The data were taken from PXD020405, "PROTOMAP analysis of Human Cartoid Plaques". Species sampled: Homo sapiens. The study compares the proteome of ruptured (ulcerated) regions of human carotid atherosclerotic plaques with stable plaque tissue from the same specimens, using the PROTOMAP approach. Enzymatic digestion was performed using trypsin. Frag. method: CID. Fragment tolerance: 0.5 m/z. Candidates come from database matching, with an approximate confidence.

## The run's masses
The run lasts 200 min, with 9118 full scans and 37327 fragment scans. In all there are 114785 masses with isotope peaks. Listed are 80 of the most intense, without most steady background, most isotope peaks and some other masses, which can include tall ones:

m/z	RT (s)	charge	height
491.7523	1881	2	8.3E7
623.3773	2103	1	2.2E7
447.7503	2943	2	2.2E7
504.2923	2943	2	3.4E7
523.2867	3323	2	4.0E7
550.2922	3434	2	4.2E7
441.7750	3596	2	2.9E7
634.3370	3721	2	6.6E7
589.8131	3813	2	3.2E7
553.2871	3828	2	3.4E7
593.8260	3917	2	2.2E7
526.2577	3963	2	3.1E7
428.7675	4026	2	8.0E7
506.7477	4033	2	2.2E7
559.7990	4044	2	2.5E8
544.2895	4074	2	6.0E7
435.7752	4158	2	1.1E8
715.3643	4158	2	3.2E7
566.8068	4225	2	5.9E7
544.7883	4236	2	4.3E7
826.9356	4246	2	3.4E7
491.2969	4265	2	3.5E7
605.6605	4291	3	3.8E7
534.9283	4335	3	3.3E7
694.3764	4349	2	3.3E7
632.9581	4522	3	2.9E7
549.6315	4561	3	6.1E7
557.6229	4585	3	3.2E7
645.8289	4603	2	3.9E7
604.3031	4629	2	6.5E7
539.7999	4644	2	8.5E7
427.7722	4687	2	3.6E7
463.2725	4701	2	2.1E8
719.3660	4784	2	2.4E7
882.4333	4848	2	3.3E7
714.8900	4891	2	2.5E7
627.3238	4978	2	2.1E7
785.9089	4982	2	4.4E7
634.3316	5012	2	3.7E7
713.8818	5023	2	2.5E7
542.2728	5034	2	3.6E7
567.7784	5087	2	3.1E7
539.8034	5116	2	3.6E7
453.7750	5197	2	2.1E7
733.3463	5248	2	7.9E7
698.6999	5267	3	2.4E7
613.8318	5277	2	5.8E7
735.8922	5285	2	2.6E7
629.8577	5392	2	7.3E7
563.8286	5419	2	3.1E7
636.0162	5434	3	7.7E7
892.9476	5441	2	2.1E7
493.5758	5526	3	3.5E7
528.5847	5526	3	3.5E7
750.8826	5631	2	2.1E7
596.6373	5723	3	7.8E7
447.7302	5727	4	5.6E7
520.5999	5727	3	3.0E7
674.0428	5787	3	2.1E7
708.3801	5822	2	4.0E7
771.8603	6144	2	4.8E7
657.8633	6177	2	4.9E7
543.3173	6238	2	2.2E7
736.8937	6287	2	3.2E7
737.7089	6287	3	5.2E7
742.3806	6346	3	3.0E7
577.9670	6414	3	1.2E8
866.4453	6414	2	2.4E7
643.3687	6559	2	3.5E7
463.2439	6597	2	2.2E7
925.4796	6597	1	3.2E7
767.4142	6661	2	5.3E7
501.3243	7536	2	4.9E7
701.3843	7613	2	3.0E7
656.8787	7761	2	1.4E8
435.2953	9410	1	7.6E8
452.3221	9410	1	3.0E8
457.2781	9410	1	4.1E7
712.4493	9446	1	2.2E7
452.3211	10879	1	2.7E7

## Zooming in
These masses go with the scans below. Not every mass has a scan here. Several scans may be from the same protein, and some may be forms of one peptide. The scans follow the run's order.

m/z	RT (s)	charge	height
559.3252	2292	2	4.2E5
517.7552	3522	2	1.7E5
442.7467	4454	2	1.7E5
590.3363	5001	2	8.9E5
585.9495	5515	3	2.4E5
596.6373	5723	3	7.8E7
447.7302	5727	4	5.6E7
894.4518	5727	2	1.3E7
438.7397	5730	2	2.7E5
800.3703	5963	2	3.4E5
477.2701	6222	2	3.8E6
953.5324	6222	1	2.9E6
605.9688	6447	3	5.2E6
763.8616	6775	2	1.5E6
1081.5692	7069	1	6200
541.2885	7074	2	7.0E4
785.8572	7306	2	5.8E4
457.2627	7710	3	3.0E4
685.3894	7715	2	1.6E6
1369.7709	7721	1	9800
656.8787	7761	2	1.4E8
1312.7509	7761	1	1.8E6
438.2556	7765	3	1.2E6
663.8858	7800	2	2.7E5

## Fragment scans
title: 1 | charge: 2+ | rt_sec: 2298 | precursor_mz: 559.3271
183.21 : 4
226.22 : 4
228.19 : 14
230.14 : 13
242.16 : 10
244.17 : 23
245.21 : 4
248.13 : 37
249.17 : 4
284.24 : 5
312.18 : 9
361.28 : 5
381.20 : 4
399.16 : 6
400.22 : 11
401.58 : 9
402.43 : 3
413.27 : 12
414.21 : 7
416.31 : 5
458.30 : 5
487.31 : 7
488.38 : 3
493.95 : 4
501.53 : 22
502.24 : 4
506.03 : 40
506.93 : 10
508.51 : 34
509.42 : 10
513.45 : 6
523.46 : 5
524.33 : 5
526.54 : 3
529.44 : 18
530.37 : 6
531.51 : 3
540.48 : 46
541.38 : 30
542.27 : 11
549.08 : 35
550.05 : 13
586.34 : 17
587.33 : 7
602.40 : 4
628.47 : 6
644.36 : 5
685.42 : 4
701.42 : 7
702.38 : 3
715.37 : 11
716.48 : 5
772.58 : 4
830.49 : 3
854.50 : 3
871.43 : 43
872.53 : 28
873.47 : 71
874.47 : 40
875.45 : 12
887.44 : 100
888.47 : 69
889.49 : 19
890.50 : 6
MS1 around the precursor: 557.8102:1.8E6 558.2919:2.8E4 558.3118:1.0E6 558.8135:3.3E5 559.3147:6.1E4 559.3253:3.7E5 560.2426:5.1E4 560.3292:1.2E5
Candidate peptides:
* LKTKDEPQR picked at isotope +3 (confidence 0.90)
Fragment ions:
y3 400.22
y4 529.44
y5 644.36
y7 873.47
y8(2+) 501.53
b2 242.16
b5 586.34
b6 715.37
p-18(2+) 549.08
y4 13C 530.37
b5 13C 587.33
b6 13C 716.48
y7 13C 874.47

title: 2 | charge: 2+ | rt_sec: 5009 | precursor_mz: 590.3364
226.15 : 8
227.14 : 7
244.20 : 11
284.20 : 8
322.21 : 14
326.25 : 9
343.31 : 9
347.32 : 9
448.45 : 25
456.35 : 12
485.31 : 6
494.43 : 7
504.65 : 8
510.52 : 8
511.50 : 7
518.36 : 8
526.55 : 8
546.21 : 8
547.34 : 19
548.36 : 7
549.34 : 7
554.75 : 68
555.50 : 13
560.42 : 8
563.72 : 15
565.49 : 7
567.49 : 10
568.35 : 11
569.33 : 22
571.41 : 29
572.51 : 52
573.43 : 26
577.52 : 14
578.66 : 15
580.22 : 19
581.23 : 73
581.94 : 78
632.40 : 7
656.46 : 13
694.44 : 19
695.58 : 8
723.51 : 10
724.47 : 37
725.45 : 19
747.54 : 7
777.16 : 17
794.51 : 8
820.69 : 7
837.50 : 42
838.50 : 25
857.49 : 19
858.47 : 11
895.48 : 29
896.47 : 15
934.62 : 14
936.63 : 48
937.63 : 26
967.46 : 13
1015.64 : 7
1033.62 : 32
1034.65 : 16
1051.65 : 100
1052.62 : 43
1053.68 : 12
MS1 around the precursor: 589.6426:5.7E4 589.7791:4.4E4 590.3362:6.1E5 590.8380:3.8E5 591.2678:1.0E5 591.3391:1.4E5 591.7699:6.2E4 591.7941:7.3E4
Candidate peptides:
* KDVLETFTVK (confidence 0.99)
Fragment ions:
y3 347.32
y4 494.43
y6 724.47
y7 837.50
y8 936.63
y9 1051.65
y9(2+) 526.55
b2 244.20
b3 343.31
b4 456.35
b8 934.62
b9 1033.62
b2-18 226.15
b3-17 326.25
b5-17 568.35
b9-18 1015.64
p-18(2+) 581.23
y6 13C 725.45
y7 13C 838.50
y8 13C 937.63
y9 13C 1052.62

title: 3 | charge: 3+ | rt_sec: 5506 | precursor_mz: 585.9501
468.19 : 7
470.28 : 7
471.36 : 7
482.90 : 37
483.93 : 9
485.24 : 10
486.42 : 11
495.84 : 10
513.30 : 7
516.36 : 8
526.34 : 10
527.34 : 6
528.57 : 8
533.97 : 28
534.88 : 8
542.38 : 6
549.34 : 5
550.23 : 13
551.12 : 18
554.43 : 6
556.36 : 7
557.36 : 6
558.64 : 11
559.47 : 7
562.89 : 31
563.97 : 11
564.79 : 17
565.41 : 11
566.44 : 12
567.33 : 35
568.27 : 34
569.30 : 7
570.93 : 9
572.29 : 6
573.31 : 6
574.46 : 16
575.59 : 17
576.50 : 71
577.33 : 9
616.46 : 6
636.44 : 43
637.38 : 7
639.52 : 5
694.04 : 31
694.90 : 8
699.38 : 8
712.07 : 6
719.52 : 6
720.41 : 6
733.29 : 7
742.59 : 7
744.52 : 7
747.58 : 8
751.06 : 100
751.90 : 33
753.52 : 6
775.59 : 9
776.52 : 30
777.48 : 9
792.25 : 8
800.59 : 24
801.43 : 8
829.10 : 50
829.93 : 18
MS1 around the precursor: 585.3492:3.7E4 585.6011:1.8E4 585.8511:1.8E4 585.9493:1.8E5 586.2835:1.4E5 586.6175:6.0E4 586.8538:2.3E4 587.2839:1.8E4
Candidate peptides:
* VGVNDFC(cam)PM(ox)GFGVK(cam)R (confidence 0.60)
* VGVNDFC(cam)P(ox)MGFGVK(cam)R (confidence 0.05)
* other (confidence 0.35)
Same sequence; the site is what is uncertain.
Fragment ions for the first candidate:
y4 516.36
y8(2+) 482.90
y9(2+) 562.89
y10(2+) 636.44
y11(2+) 694.04
y12(2+) 751.06
y13(2+) 800.59
y14(2+) 829.10
b5 485.24
b7 792.25

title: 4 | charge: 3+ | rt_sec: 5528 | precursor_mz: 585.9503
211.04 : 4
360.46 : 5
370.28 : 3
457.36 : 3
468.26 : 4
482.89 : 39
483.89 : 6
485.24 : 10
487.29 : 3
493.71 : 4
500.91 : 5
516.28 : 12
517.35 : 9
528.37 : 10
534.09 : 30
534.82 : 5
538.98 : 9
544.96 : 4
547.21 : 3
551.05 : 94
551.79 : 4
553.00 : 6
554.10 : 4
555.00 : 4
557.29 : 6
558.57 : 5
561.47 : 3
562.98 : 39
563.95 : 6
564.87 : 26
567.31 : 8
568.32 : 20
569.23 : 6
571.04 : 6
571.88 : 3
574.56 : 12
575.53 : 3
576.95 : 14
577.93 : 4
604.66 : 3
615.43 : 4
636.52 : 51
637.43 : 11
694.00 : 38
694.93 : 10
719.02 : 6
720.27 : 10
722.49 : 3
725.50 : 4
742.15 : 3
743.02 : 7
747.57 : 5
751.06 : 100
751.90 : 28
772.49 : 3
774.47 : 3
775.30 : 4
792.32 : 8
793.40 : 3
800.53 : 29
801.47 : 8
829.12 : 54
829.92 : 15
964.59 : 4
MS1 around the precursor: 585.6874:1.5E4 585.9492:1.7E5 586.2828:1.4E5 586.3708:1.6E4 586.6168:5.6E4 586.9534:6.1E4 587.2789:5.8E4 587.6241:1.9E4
Candidate peptides:
* VGVNDFC(cam)PM(ox)GFGVK(cam)R (confidence 0.65)
* VGVNDFC(cam)P(ox)MGFGVK(cam)R (confidence 0.05)
* other (confidence 0.30)
Same sequence; the site is what is uncertain.
Fragment ions for the first candidate:
y4 516.28
y6 720.27
y8 964.59
y8(2+) 482.89
y9(2+) 562.98
y10(2+) 636.52
y11(2+) 694.00
y12(2+) 751.06
y13(2+) 800.53
y13(3+) 534.09
y14(2+) 829.12
b4 370.28
b5 485.24
b7 792.32
b7 13C 793.40

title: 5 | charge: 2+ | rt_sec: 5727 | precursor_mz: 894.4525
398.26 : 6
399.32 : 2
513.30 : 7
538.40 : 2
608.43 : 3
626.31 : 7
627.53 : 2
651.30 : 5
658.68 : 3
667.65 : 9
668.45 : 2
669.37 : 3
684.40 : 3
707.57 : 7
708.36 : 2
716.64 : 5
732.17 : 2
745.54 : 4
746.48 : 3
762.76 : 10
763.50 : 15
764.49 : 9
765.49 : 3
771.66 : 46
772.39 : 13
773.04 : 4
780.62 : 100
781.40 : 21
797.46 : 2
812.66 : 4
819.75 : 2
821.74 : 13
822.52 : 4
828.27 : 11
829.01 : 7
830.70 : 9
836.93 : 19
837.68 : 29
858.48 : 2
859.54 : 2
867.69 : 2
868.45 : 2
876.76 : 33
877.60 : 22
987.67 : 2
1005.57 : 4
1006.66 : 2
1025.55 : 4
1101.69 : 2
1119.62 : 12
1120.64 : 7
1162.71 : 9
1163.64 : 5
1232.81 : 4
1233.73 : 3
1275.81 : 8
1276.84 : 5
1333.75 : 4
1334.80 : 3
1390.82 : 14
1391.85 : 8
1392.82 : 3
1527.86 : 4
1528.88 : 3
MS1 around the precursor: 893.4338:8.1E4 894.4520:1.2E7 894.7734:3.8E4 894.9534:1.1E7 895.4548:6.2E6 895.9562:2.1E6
Candidate peptides:
* DLPETLNELHLDHNK (confidence 0.99)
Fragment ions:
y3 398.26
y4 513.30
y5 626.31
y6 763.50
y7 876.76
y8 1005.57
y9 1119.62
y10 1232.81
y11 1333.75
y11(2+) 667.65
y12(2+) 732.17
y13(2+) 780.62
y14(2+) 836.93
b6 669.37
b9 1025.55
b10 1162.71
b11 1275.81
b12 1390.82
b13 1527.86
b14(2+) 821.74
y5-18 608.43
y6-18 745.54
y7-18 858.48
y8-18 987.67
y9-18 1101.69
y13-18(2+) 771.66
y14-18(2+) 828.27
b5-18 538.40
b6-18 651.30
y3 13C 399.32
y6 13C 764.49
y7 13C 877.60
y8 13C 1006.66
y9 13C 1120.64
b10 13C 1163.64
y10 13C 1233.73
b11 13C 1276.84
y11 13C 1334.80
b12 13C 1391.85
b13 13C 1528.88

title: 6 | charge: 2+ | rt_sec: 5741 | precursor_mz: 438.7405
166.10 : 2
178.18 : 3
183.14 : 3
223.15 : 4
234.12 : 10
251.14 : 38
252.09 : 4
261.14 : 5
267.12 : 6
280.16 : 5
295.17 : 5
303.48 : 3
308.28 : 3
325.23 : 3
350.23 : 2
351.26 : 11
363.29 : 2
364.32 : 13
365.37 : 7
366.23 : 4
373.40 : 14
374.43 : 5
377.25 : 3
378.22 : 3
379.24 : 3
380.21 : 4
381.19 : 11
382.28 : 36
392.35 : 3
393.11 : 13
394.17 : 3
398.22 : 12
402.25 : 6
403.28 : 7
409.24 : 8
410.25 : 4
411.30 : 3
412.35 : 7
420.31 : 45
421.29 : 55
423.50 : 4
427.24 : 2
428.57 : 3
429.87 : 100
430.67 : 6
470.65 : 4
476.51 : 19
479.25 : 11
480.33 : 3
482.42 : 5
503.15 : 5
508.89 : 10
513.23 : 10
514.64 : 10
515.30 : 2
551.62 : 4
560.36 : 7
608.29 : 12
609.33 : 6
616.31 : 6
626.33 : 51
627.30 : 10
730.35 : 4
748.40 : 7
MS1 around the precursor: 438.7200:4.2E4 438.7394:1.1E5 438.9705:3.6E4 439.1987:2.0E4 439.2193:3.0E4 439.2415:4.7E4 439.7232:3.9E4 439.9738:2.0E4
Candidate peptides:
* LHIDHNK (confidence 0.50)
* LHLDHNK (confidence 0.50)
Mass alone cannot separate the I and L versions.
Fragment ions for the first candidate:
y2 261.14
y3 398.22
y4 513.23
y5 626.33
y6(2+) 382.28
b2 251.14
b3 364.32
b4 479.25
b5 616.31
b6 730.35
y3-18 380.21
y3-17 381.19
y5-18 608.29
y6-18(2+) 373.40
b2-17 234.12
a2 223.15
p-18(2+) 429.87
b4 13C 480.33
y5 13C 627.30

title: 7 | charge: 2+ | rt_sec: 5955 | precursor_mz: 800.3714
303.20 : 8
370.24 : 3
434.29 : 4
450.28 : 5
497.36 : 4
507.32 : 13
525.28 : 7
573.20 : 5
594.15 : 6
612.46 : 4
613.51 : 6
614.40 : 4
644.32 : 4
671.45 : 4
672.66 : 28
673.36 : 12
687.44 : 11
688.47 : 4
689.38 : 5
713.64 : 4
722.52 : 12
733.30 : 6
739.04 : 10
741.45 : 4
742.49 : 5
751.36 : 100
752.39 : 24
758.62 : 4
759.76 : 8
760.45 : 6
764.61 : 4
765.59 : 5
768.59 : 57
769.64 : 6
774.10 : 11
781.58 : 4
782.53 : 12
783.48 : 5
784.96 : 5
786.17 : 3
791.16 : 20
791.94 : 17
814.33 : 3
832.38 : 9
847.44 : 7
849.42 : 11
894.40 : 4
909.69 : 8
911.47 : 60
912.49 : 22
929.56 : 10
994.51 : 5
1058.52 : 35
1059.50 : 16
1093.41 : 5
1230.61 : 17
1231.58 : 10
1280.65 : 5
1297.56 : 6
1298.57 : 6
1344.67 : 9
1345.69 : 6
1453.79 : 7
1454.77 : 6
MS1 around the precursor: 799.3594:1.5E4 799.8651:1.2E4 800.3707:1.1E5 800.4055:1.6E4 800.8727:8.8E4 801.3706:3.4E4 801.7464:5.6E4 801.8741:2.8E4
Candidate peptides:
* VGVND(cam)FC(cam)PM(ox)GFGVK (confidence 0.60)
* VGVND(cam)FC(cam)P(ox)MGFGVK (confidence 0.30)
Same sequence; the site is what is uncertain.
Fragment ions for the first candidate:
y3 303.20
y4 450.28
y5 507.32
y7 751.36
y8 911.47
y9 1058.52
y10 1230.61
y11 1344.67
y12(2+) 722.52
b4 370.24
b6 689.38
b7 849.42
b9 1093.41
b11 1297.56
b13 1453.79
y8-17 894.40
b5-17 525.28
b6-18 671.45
b7-17 832.38
b8-17 929.56
b11-17 1280.65
y7 13C 752.39
y8 13C 912.49
y9 13C 1059.50
y10 13C 1231.58
y11 13C 1345.69
b13 13C 1454.77

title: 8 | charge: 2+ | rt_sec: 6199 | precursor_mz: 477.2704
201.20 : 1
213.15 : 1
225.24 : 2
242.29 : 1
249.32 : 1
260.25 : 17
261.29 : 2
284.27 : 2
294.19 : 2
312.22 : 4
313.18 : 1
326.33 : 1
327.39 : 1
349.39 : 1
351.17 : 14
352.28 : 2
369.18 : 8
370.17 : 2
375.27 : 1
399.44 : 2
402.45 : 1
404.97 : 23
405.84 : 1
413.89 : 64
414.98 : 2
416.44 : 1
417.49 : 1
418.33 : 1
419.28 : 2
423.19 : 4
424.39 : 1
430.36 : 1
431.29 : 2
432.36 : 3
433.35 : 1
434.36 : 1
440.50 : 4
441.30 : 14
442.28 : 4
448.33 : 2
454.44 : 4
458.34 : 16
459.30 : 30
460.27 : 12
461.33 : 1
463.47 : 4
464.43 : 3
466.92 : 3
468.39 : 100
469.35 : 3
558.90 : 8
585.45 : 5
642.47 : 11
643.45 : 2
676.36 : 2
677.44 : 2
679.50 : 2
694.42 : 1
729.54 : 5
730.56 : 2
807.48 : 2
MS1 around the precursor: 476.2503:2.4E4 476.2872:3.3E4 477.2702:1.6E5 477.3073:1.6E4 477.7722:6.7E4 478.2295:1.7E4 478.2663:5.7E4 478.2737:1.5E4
Candidate peptides:
* (fo)-VPSGLPDLK (confidence 0.90)
Fragment ions:
y2 260.25
y5 585.45
y6 642.47
y7 729.54
y8(2+) 413.89
b2 225.24
b3 312.22
b4 369.18
y8-18(2+) 404.97
b4-18 351.17
b7-18 676.36
a3 284.27
p-18(2+) 468.39
b4-18 13C 352.28
b4 13C 370.17
y6 13C 643.45
y7 13C 730.56

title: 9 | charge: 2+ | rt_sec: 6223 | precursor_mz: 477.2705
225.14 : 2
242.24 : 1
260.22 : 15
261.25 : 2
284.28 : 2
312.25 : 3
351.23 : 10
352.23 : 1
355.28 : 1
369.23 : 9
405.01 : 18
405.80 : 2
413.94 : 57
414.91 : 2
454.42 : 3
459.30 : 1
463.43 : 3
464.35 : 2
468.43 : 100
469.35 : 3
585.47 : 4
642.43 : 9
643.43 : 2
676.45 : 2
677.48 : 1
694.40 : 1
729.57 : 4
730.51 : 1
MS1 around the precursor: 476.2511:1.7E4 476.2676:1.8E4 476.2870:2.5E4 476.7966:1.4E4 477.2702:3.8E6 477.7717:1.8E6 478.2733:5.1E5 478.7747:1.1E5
Same precursor as scan 8 and at about the same time. The peaks in common include scan 8's b3, b4, y2, y5, y6, y7 and y8(2+).
Candidate peptides:
* (fo)-VPSGLPDLK (confidence 0.90)
Fragment ions:
y2 260.22
y5 585.47
y6 642.43
y7 729.57
y8(2+) 413.94
b3 312.25
b4 369.23
b7 694.40
y8-18(2+) 405.01
b4-18 351.23
p-18(2+) 468.43
b4-18 13C 352.23
y6 13C 643.43
y7 13C 730.51

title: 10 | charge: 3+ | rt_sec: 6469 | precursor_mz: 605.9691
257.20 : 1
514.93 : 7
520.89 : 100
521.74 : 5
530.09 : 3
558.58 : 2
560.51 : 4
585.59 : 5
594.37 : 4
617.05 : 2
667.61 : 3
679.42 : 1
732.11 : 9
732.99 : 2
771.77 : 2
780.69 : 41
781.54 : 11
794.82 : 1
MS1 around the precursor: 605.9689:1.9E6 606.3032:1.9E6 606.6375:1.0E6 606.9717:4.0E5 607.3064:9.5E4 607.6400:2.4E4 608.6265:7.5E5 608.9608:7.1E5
Candidate peptides:
* (fo)-DLPETLNELHLDHNK (confidence 0.35)
* other (confidence 0.65)
Fragment ions:
y9(2+) 560.51
y11(2+) 667.61
y12(2+) 732.11
y13(2+) 780.69
y13(3+) 520.89

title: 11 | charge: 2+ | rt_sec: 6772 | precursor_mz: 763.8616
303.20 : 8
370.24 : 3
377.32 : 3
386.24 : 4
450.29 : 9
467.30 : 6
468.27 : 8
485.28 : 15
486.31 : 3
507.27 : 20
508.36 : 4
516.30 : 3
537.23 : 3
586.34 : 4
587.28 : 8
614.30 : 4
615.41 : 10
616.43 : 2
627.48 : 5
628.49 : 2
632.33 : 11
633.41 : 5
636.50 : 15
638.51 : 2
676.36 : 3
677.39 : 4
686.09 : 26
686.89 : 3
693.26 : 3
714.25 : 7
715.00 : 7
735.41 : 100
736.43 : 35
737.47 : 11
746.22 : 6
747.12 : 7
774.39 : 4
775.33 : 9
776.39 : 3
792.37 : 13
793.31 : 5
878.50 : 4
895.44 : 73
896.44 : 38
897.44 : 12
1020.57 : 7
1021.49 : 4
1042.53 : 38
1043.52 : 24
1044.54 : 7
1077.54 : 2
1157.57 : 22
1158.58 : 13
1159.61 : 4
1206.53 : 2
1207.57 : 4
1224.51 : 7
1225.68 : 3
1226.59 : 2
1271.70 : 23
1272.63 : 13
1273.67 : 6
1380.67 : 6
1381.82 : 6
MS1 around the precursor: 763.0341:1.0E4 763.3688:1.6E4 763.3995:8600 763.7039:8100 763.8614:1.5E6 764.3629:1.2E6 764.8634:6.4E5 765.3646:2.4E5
Candidate peptides:
* VGVNDFC(cam)PMGFGVK (confidence 0.99)
Fragment ions:
y3 303.20
y4 450.29
y5 507.27
y7 735.41
y8 895.44
y9 1042.53
y10 1157.57
y11 1271.70
y11(2+) 636.50
y12(2+) 686.09
b4 370.24
b5 485.28
b6 632.33
b7 792.37
b9 1020.57
b10 1077.54
b11 1224.51
b13 1380.67
y8-17 878.50
b5-18 467.30
b5-17 468.27
b6-18 614.30
b6-17 615.41
b7-18 774.39
b7-17 775.33
b11-18 1206.53
b11-17 1207.57
b5 13C 486.31
y5 13C 508.36
b6-17 13C 616.43
b6 13C 633.41
y7 13C 736.43
b7-17 13C 776.39
b7 13C 793.31
y8 13C 896.44
b9 13C 1021.49
y9 13C 1043.52
y10 13C 1158.58
b11 13C 1225.68
y11 13C 1272.63
b13 13C 1381.82

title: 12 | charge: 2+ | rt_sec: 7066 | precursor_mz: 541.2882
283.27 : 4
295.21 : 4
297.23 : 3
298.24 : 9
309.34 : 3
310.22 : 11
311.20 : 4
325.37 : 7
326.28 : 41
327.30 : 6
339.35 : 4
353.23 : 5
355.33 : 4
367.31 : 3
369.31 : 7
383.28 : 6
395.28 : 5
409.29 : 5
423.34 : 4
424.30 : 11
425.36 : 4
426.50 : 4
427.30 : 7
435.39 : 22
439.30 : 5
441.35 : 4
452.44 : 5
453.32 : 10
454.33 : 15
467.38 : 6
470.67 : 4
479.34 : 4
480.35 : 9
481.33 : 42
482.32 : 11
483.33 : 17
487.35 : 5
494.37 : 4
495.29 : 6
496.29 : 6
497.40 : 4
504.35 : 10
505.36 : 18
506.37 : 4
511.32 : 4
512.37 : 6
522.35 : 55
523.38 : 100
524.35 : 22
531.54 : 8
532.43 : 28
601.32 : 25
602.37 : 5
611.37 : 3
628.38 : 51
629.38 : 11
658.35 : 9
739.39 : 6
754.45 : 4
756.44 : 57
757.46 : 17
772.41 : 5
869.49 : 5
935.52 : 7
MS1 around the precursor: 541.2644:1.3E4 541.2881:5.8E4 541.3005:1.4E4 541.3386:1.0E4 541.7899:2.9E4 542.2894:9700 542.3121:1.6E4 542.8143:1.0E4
Candidate peptides:
* (fo)-LAIQFGNYK (confidence 0.90)
Fragment ions:
y2 310.22
y3 424.30
y4 481.33
y5 628.38
y6 756.44
y7 869.49
y7(2+) 435.39
b3 326.28
b4 454.33
b5 601.32
b6 658.35
b7 772.41
b8 935.52
y5-17 611.37
y6-17 739.39
b7-18 754.45
a3 298.24
p-18(2+) 532.43
y3 13C 425.36
y4 13C 482.32
b5 13C 602.37
y5 13C 629.38
y6 13C 757.46

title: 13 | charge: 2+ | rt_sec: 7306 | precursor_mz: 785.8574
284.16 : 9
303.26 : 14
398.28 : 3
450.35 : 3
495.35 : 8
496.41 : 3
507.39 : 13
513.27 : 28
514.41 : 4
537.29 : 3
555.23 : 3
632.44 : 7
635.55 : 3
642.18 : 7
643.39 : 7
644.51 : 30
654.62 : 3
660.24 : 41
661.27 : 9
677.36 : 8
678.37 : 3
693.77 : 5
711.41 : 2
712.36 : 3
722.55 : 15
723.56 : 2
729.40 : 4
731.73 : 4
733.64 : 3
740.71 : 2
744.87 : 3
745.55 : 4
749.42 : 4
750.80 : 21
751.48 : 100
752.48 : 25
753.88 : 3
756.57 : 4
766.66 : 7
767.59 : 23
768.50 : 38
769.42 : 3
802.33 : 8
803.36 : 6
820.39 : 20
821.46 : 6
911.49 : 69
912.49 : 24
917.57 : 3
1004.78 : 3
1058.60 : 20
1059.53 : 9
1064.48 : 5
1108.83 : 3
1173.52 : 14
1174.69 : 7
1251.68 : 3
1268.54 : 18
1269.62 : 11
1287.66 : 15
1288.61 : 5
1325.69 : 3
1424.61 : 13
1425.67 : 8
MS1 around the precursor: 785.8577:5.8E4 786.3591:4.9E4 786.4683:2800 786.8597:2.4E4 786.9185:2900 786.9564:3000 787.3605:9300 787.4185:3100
Relative to scan 11, this peptide measures about 43.99 Da heavier. Recurring here: that scan's y3, y4 and y5. Shifted by that mass: that scan's b9 to 1064.48, b11 to 1268.54, b13 to 1424.61.
Candidate peptides:
* (fo)-VGVNDFC(cam)PM(ox)GFGVK (confidence 0.75)
* (fo)-VGVNDFC(cam)P(ox)MGFGVK (confidence 0.10)
* other (confidence 0.15)
Same sequence; the site is what is uncertain.
Fragment ions for the first candidate:
y3 303.26
y4 450.35
y5 507.39
y7 751.48
y8 911.49
y9 1058.60
y10 1173.52
y11 1287.66
y11(2+) 644.51
y12(2+) 693.77
y13(2+) 722.55
b3 284.16
b4 398.28
b5 513.27
b6 660.24
b7 820.39
b8 917.57
b9 1064.48
b11 1268.54
b12 1325.69
b13 1424.61
b5-18 495.35
b7-18 802.33
b11-17 1251.68
a6 632.44
b5-18 13C 496.41
b5 13C 514.41
b6 13C 661.27
y7 13C 752.48
b7 13C 821.46
y8 13C 912.49
y9 13C 1059.53
y10 13C 1174.69
y11 13C 1288.61

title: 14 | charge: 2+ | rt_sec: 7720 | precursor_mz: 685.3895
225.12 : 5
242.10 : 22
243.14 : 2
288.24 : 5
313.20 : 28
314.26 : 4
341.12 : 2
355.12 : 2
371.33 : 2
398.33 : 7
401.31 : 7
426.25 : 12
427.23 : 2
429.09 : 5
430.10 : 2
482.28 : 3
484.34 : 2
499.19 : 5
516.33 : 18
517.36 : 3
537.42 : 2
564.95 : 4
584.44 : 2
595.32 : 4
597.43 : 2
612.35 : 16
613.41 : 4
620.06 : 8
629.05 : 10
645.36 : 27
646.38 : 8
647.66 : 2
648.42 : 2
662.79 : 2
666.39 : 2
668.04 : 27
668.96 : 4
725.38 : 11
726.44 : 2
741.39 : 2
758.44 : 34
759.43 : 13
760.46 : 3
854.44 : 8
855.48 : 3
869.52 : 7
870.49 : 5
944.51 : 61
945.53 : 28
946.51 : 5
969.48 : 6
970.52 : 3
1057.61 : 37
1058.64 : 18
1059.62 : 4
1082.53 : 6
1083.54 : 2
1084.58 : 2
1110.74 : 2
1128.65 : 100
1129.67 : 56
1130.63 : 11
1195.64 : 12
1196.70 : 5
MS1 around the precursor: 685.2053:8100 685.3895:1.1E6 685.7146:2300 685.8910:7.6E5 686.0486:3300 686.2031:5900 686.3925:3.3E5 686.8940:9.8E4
Candidate peptides:
* IQAIE(cam)LEDLLR (confidence 0.90)
Fragment ions:
y2 288.24
y3 401.31
y4 516.33
y5 645.36
y6 758.44
y7 944.51
y8 1057.61
y9 1128.65
y9(2+) 564.95
y10(2+) 629.05
b2 242.10
b3 313.20
b4 426.25
b5 612.35
b6 725.38
b7 854.44
b8 969.48
b9 1082.53
b10 1195.64
y10-18(2+) 620.06
b2-17 225.12
b5-17 595.32
a4 398.33
b4 13C 427.23
y4 13C 517.36
b5 13C 613.41
y5 13C 646.38
b6 13C 726.44
y6 13C 759.43
b7 13C 855.48
y7 13C 945.53
b8 13C 970.52
y8 13C 1058.64
b9 13C 1083.54
y9 13C 1129.67
b10 13C 1196.70

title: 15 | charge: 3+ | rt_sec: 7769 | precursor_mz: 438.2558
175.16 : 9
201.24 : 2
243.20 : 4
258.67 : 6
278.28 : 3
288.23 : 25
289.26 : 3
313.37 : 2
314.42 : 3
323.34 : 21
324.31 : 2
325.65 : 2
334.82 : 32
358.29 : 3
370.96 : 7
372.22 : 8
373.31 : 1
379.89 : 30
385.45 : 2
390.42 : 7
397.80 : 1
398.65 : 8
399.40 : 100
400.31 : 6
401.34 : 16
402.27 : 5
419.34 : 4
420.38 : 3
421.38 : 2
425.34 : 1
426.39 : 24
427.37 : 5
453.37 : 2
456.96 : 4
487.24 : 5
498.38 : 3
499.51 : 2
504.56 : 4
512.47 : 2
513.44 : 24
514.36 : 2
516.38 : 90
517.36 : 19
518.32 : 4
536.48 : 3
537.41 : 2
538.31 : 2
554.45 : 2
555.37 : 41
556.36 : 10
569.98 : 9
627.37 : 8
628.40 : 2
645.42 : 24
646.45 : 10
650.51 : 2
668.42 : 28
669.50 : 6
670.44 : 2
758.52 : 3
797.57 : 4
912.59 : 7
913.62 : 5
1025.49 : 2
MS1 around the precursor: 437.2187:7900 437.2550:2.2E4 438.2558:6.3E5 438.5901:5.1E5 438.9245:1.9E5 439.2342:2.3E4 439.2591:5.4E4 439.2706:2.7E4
Compared with scan 14, this peptide measures about 57.02 Da lighter. The peaks in common include that scan's b3, b4, y2, y3, y4, y5 and y6. Moved by the same mass, divided by the ion's charge: scan 14's b5 to 555.37, b6 to 668.42, b7 to 797.57, b8 to 912.59, y9(2+) to 536.48.
Candidate peptides:
* IQAIELEDLLR (confidence 0.99)
Fragment ions:
y1 175.16
y2 288.23
y3 401.34
y4 516.38
y4(2+) 258.67
y5 645.42
y5(2+) 323.34
y6 758.52
y6(2+) 379.89
y9(2+) 536.48
b3 313.37
b4 426.39
b5 555.37
b5(2+) 278.28
b6 668.42
b6(2+) 334.82
b7 797.57
b7(2+) 399.40
b8 912.59
b8(2+) 456.96
b9(2+) 513.44
b10(2+) 569.98
y4-18 498.38
y5-18 627.37
b7-18(2+) 390.42
y3 13C 402.27
b4 13C 427.37
y4 13C 517.36
b5 13C 556.36
y5 13C 646.45
b6 13C 669.50
b8 13C 913.62

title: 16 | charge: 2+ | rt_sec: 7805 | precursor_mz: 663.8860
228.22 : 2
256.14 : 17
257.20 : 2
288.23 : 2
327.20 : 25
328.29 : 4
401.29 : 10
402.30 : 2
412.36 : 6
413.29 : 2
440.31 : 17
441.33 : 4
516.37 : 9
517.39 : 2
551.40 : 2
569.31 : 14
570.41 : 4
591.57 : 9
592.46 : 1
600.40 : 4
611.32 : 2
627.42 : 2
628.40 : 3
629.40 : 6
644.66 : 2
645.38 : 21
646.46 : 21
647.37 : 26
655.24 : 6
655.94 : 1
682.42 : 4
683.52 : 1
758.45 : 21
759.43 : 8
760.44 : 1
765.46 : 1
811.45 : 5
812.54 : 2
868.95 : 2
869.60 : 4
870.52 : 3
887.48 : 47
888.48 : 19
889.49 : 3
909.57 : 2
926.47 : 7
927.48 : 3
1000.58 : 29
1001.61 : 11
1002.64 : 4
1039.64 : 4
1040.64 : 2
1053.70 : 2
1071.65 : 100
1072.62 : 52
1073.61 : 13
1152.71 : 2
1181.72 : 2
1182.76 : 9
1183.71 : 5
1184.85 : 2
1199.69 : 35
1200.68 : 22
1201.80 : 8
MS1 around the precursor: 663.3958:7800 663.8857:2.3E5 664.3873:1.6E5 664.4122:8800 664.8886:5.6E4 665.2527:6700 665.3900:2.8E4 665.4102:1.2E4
Candidate peptides: unknown

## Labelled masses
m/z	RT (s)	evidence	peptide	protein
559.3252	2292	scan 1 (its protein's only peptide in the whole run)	LKTKDEPQR picked at isotope +3	CD9 (rests on one peptide)
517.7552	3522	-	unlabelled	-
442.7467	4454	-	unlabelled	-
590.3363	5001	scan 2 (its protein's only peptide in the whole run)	KDVLETFTVK	CD9 (rests on one peptide)
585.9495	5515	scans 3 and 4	VGVNDFC(cam)PM(ox)GFGVK(cam)R (uncertain)	BGN, if the peptide is right
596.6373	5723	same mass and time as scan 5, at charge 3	DLPETLNELHLDHNK	BGN
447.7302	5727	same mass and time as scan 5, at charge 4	DLPETLNELHLDHNK	BGN
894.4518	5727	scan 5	DLPETLNELHLDHNK	BGN
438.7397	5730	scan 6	LHIDHNK (I or L uncertain)	BGN (or a close relative)
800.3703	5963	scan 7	VGVND(cam)FC(cam)PM(ox)GFGVK (site uncertain)	BGN
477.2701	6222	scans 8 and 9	(fo)-VPSGLPDLK	BGN
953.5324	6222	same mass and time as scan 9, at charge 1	(fo)-VPSGLPDLK	BGN
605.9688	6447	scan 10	(fo)-DLPETLNELHLDHNK (only a guess)	BGN, if the peptide is right
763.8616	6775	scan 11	VGVNDFC(cam)PMGFGVK	BGN
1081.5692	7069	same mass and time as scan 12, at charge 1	(fo)-LAIQFGNYK	BGN
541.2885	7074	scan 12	(fo)-LAIQFGNYK	BGN
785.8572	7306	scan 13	(fo)-VGVNDFC(cam)PM(ox)GFGVK (site uncertain)	BGN
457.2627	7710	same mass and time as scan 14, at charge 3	IQAIE(cam)LEDLLR	BGN
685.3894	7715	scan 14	IQAIE(cam)LEDLLR	BGN
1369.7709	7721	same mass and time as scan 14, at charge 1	IQAIE(cam)LEDLLR	BGN
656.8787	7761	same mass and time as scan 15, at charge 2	IQAIELEDLLR	BGN
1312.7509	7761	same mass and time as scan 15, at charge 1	IQAIELEDLLR	BGN
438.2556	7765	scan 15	IQAIELEDLLR	BGN
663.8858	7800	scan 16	unlabelled	-

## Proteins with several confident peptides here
- Scans 1 and 2: 2 peptides of CD9 antigen (CD9, P21926). These scans cover residues 132-140 and 170-179 of its 228 residues.
- Scans 5, 6, 7, 8, 9, 11, 12, 13, 14 and 15: 6 peptides of Biglycan (BGN, P21810). These scans cover residues 226-251, 292-300, 315-328 and 359-367 of its 368 residues. 1 of the peptides could also come from a close relative. Scans 3, 4 and 10 may belong here too.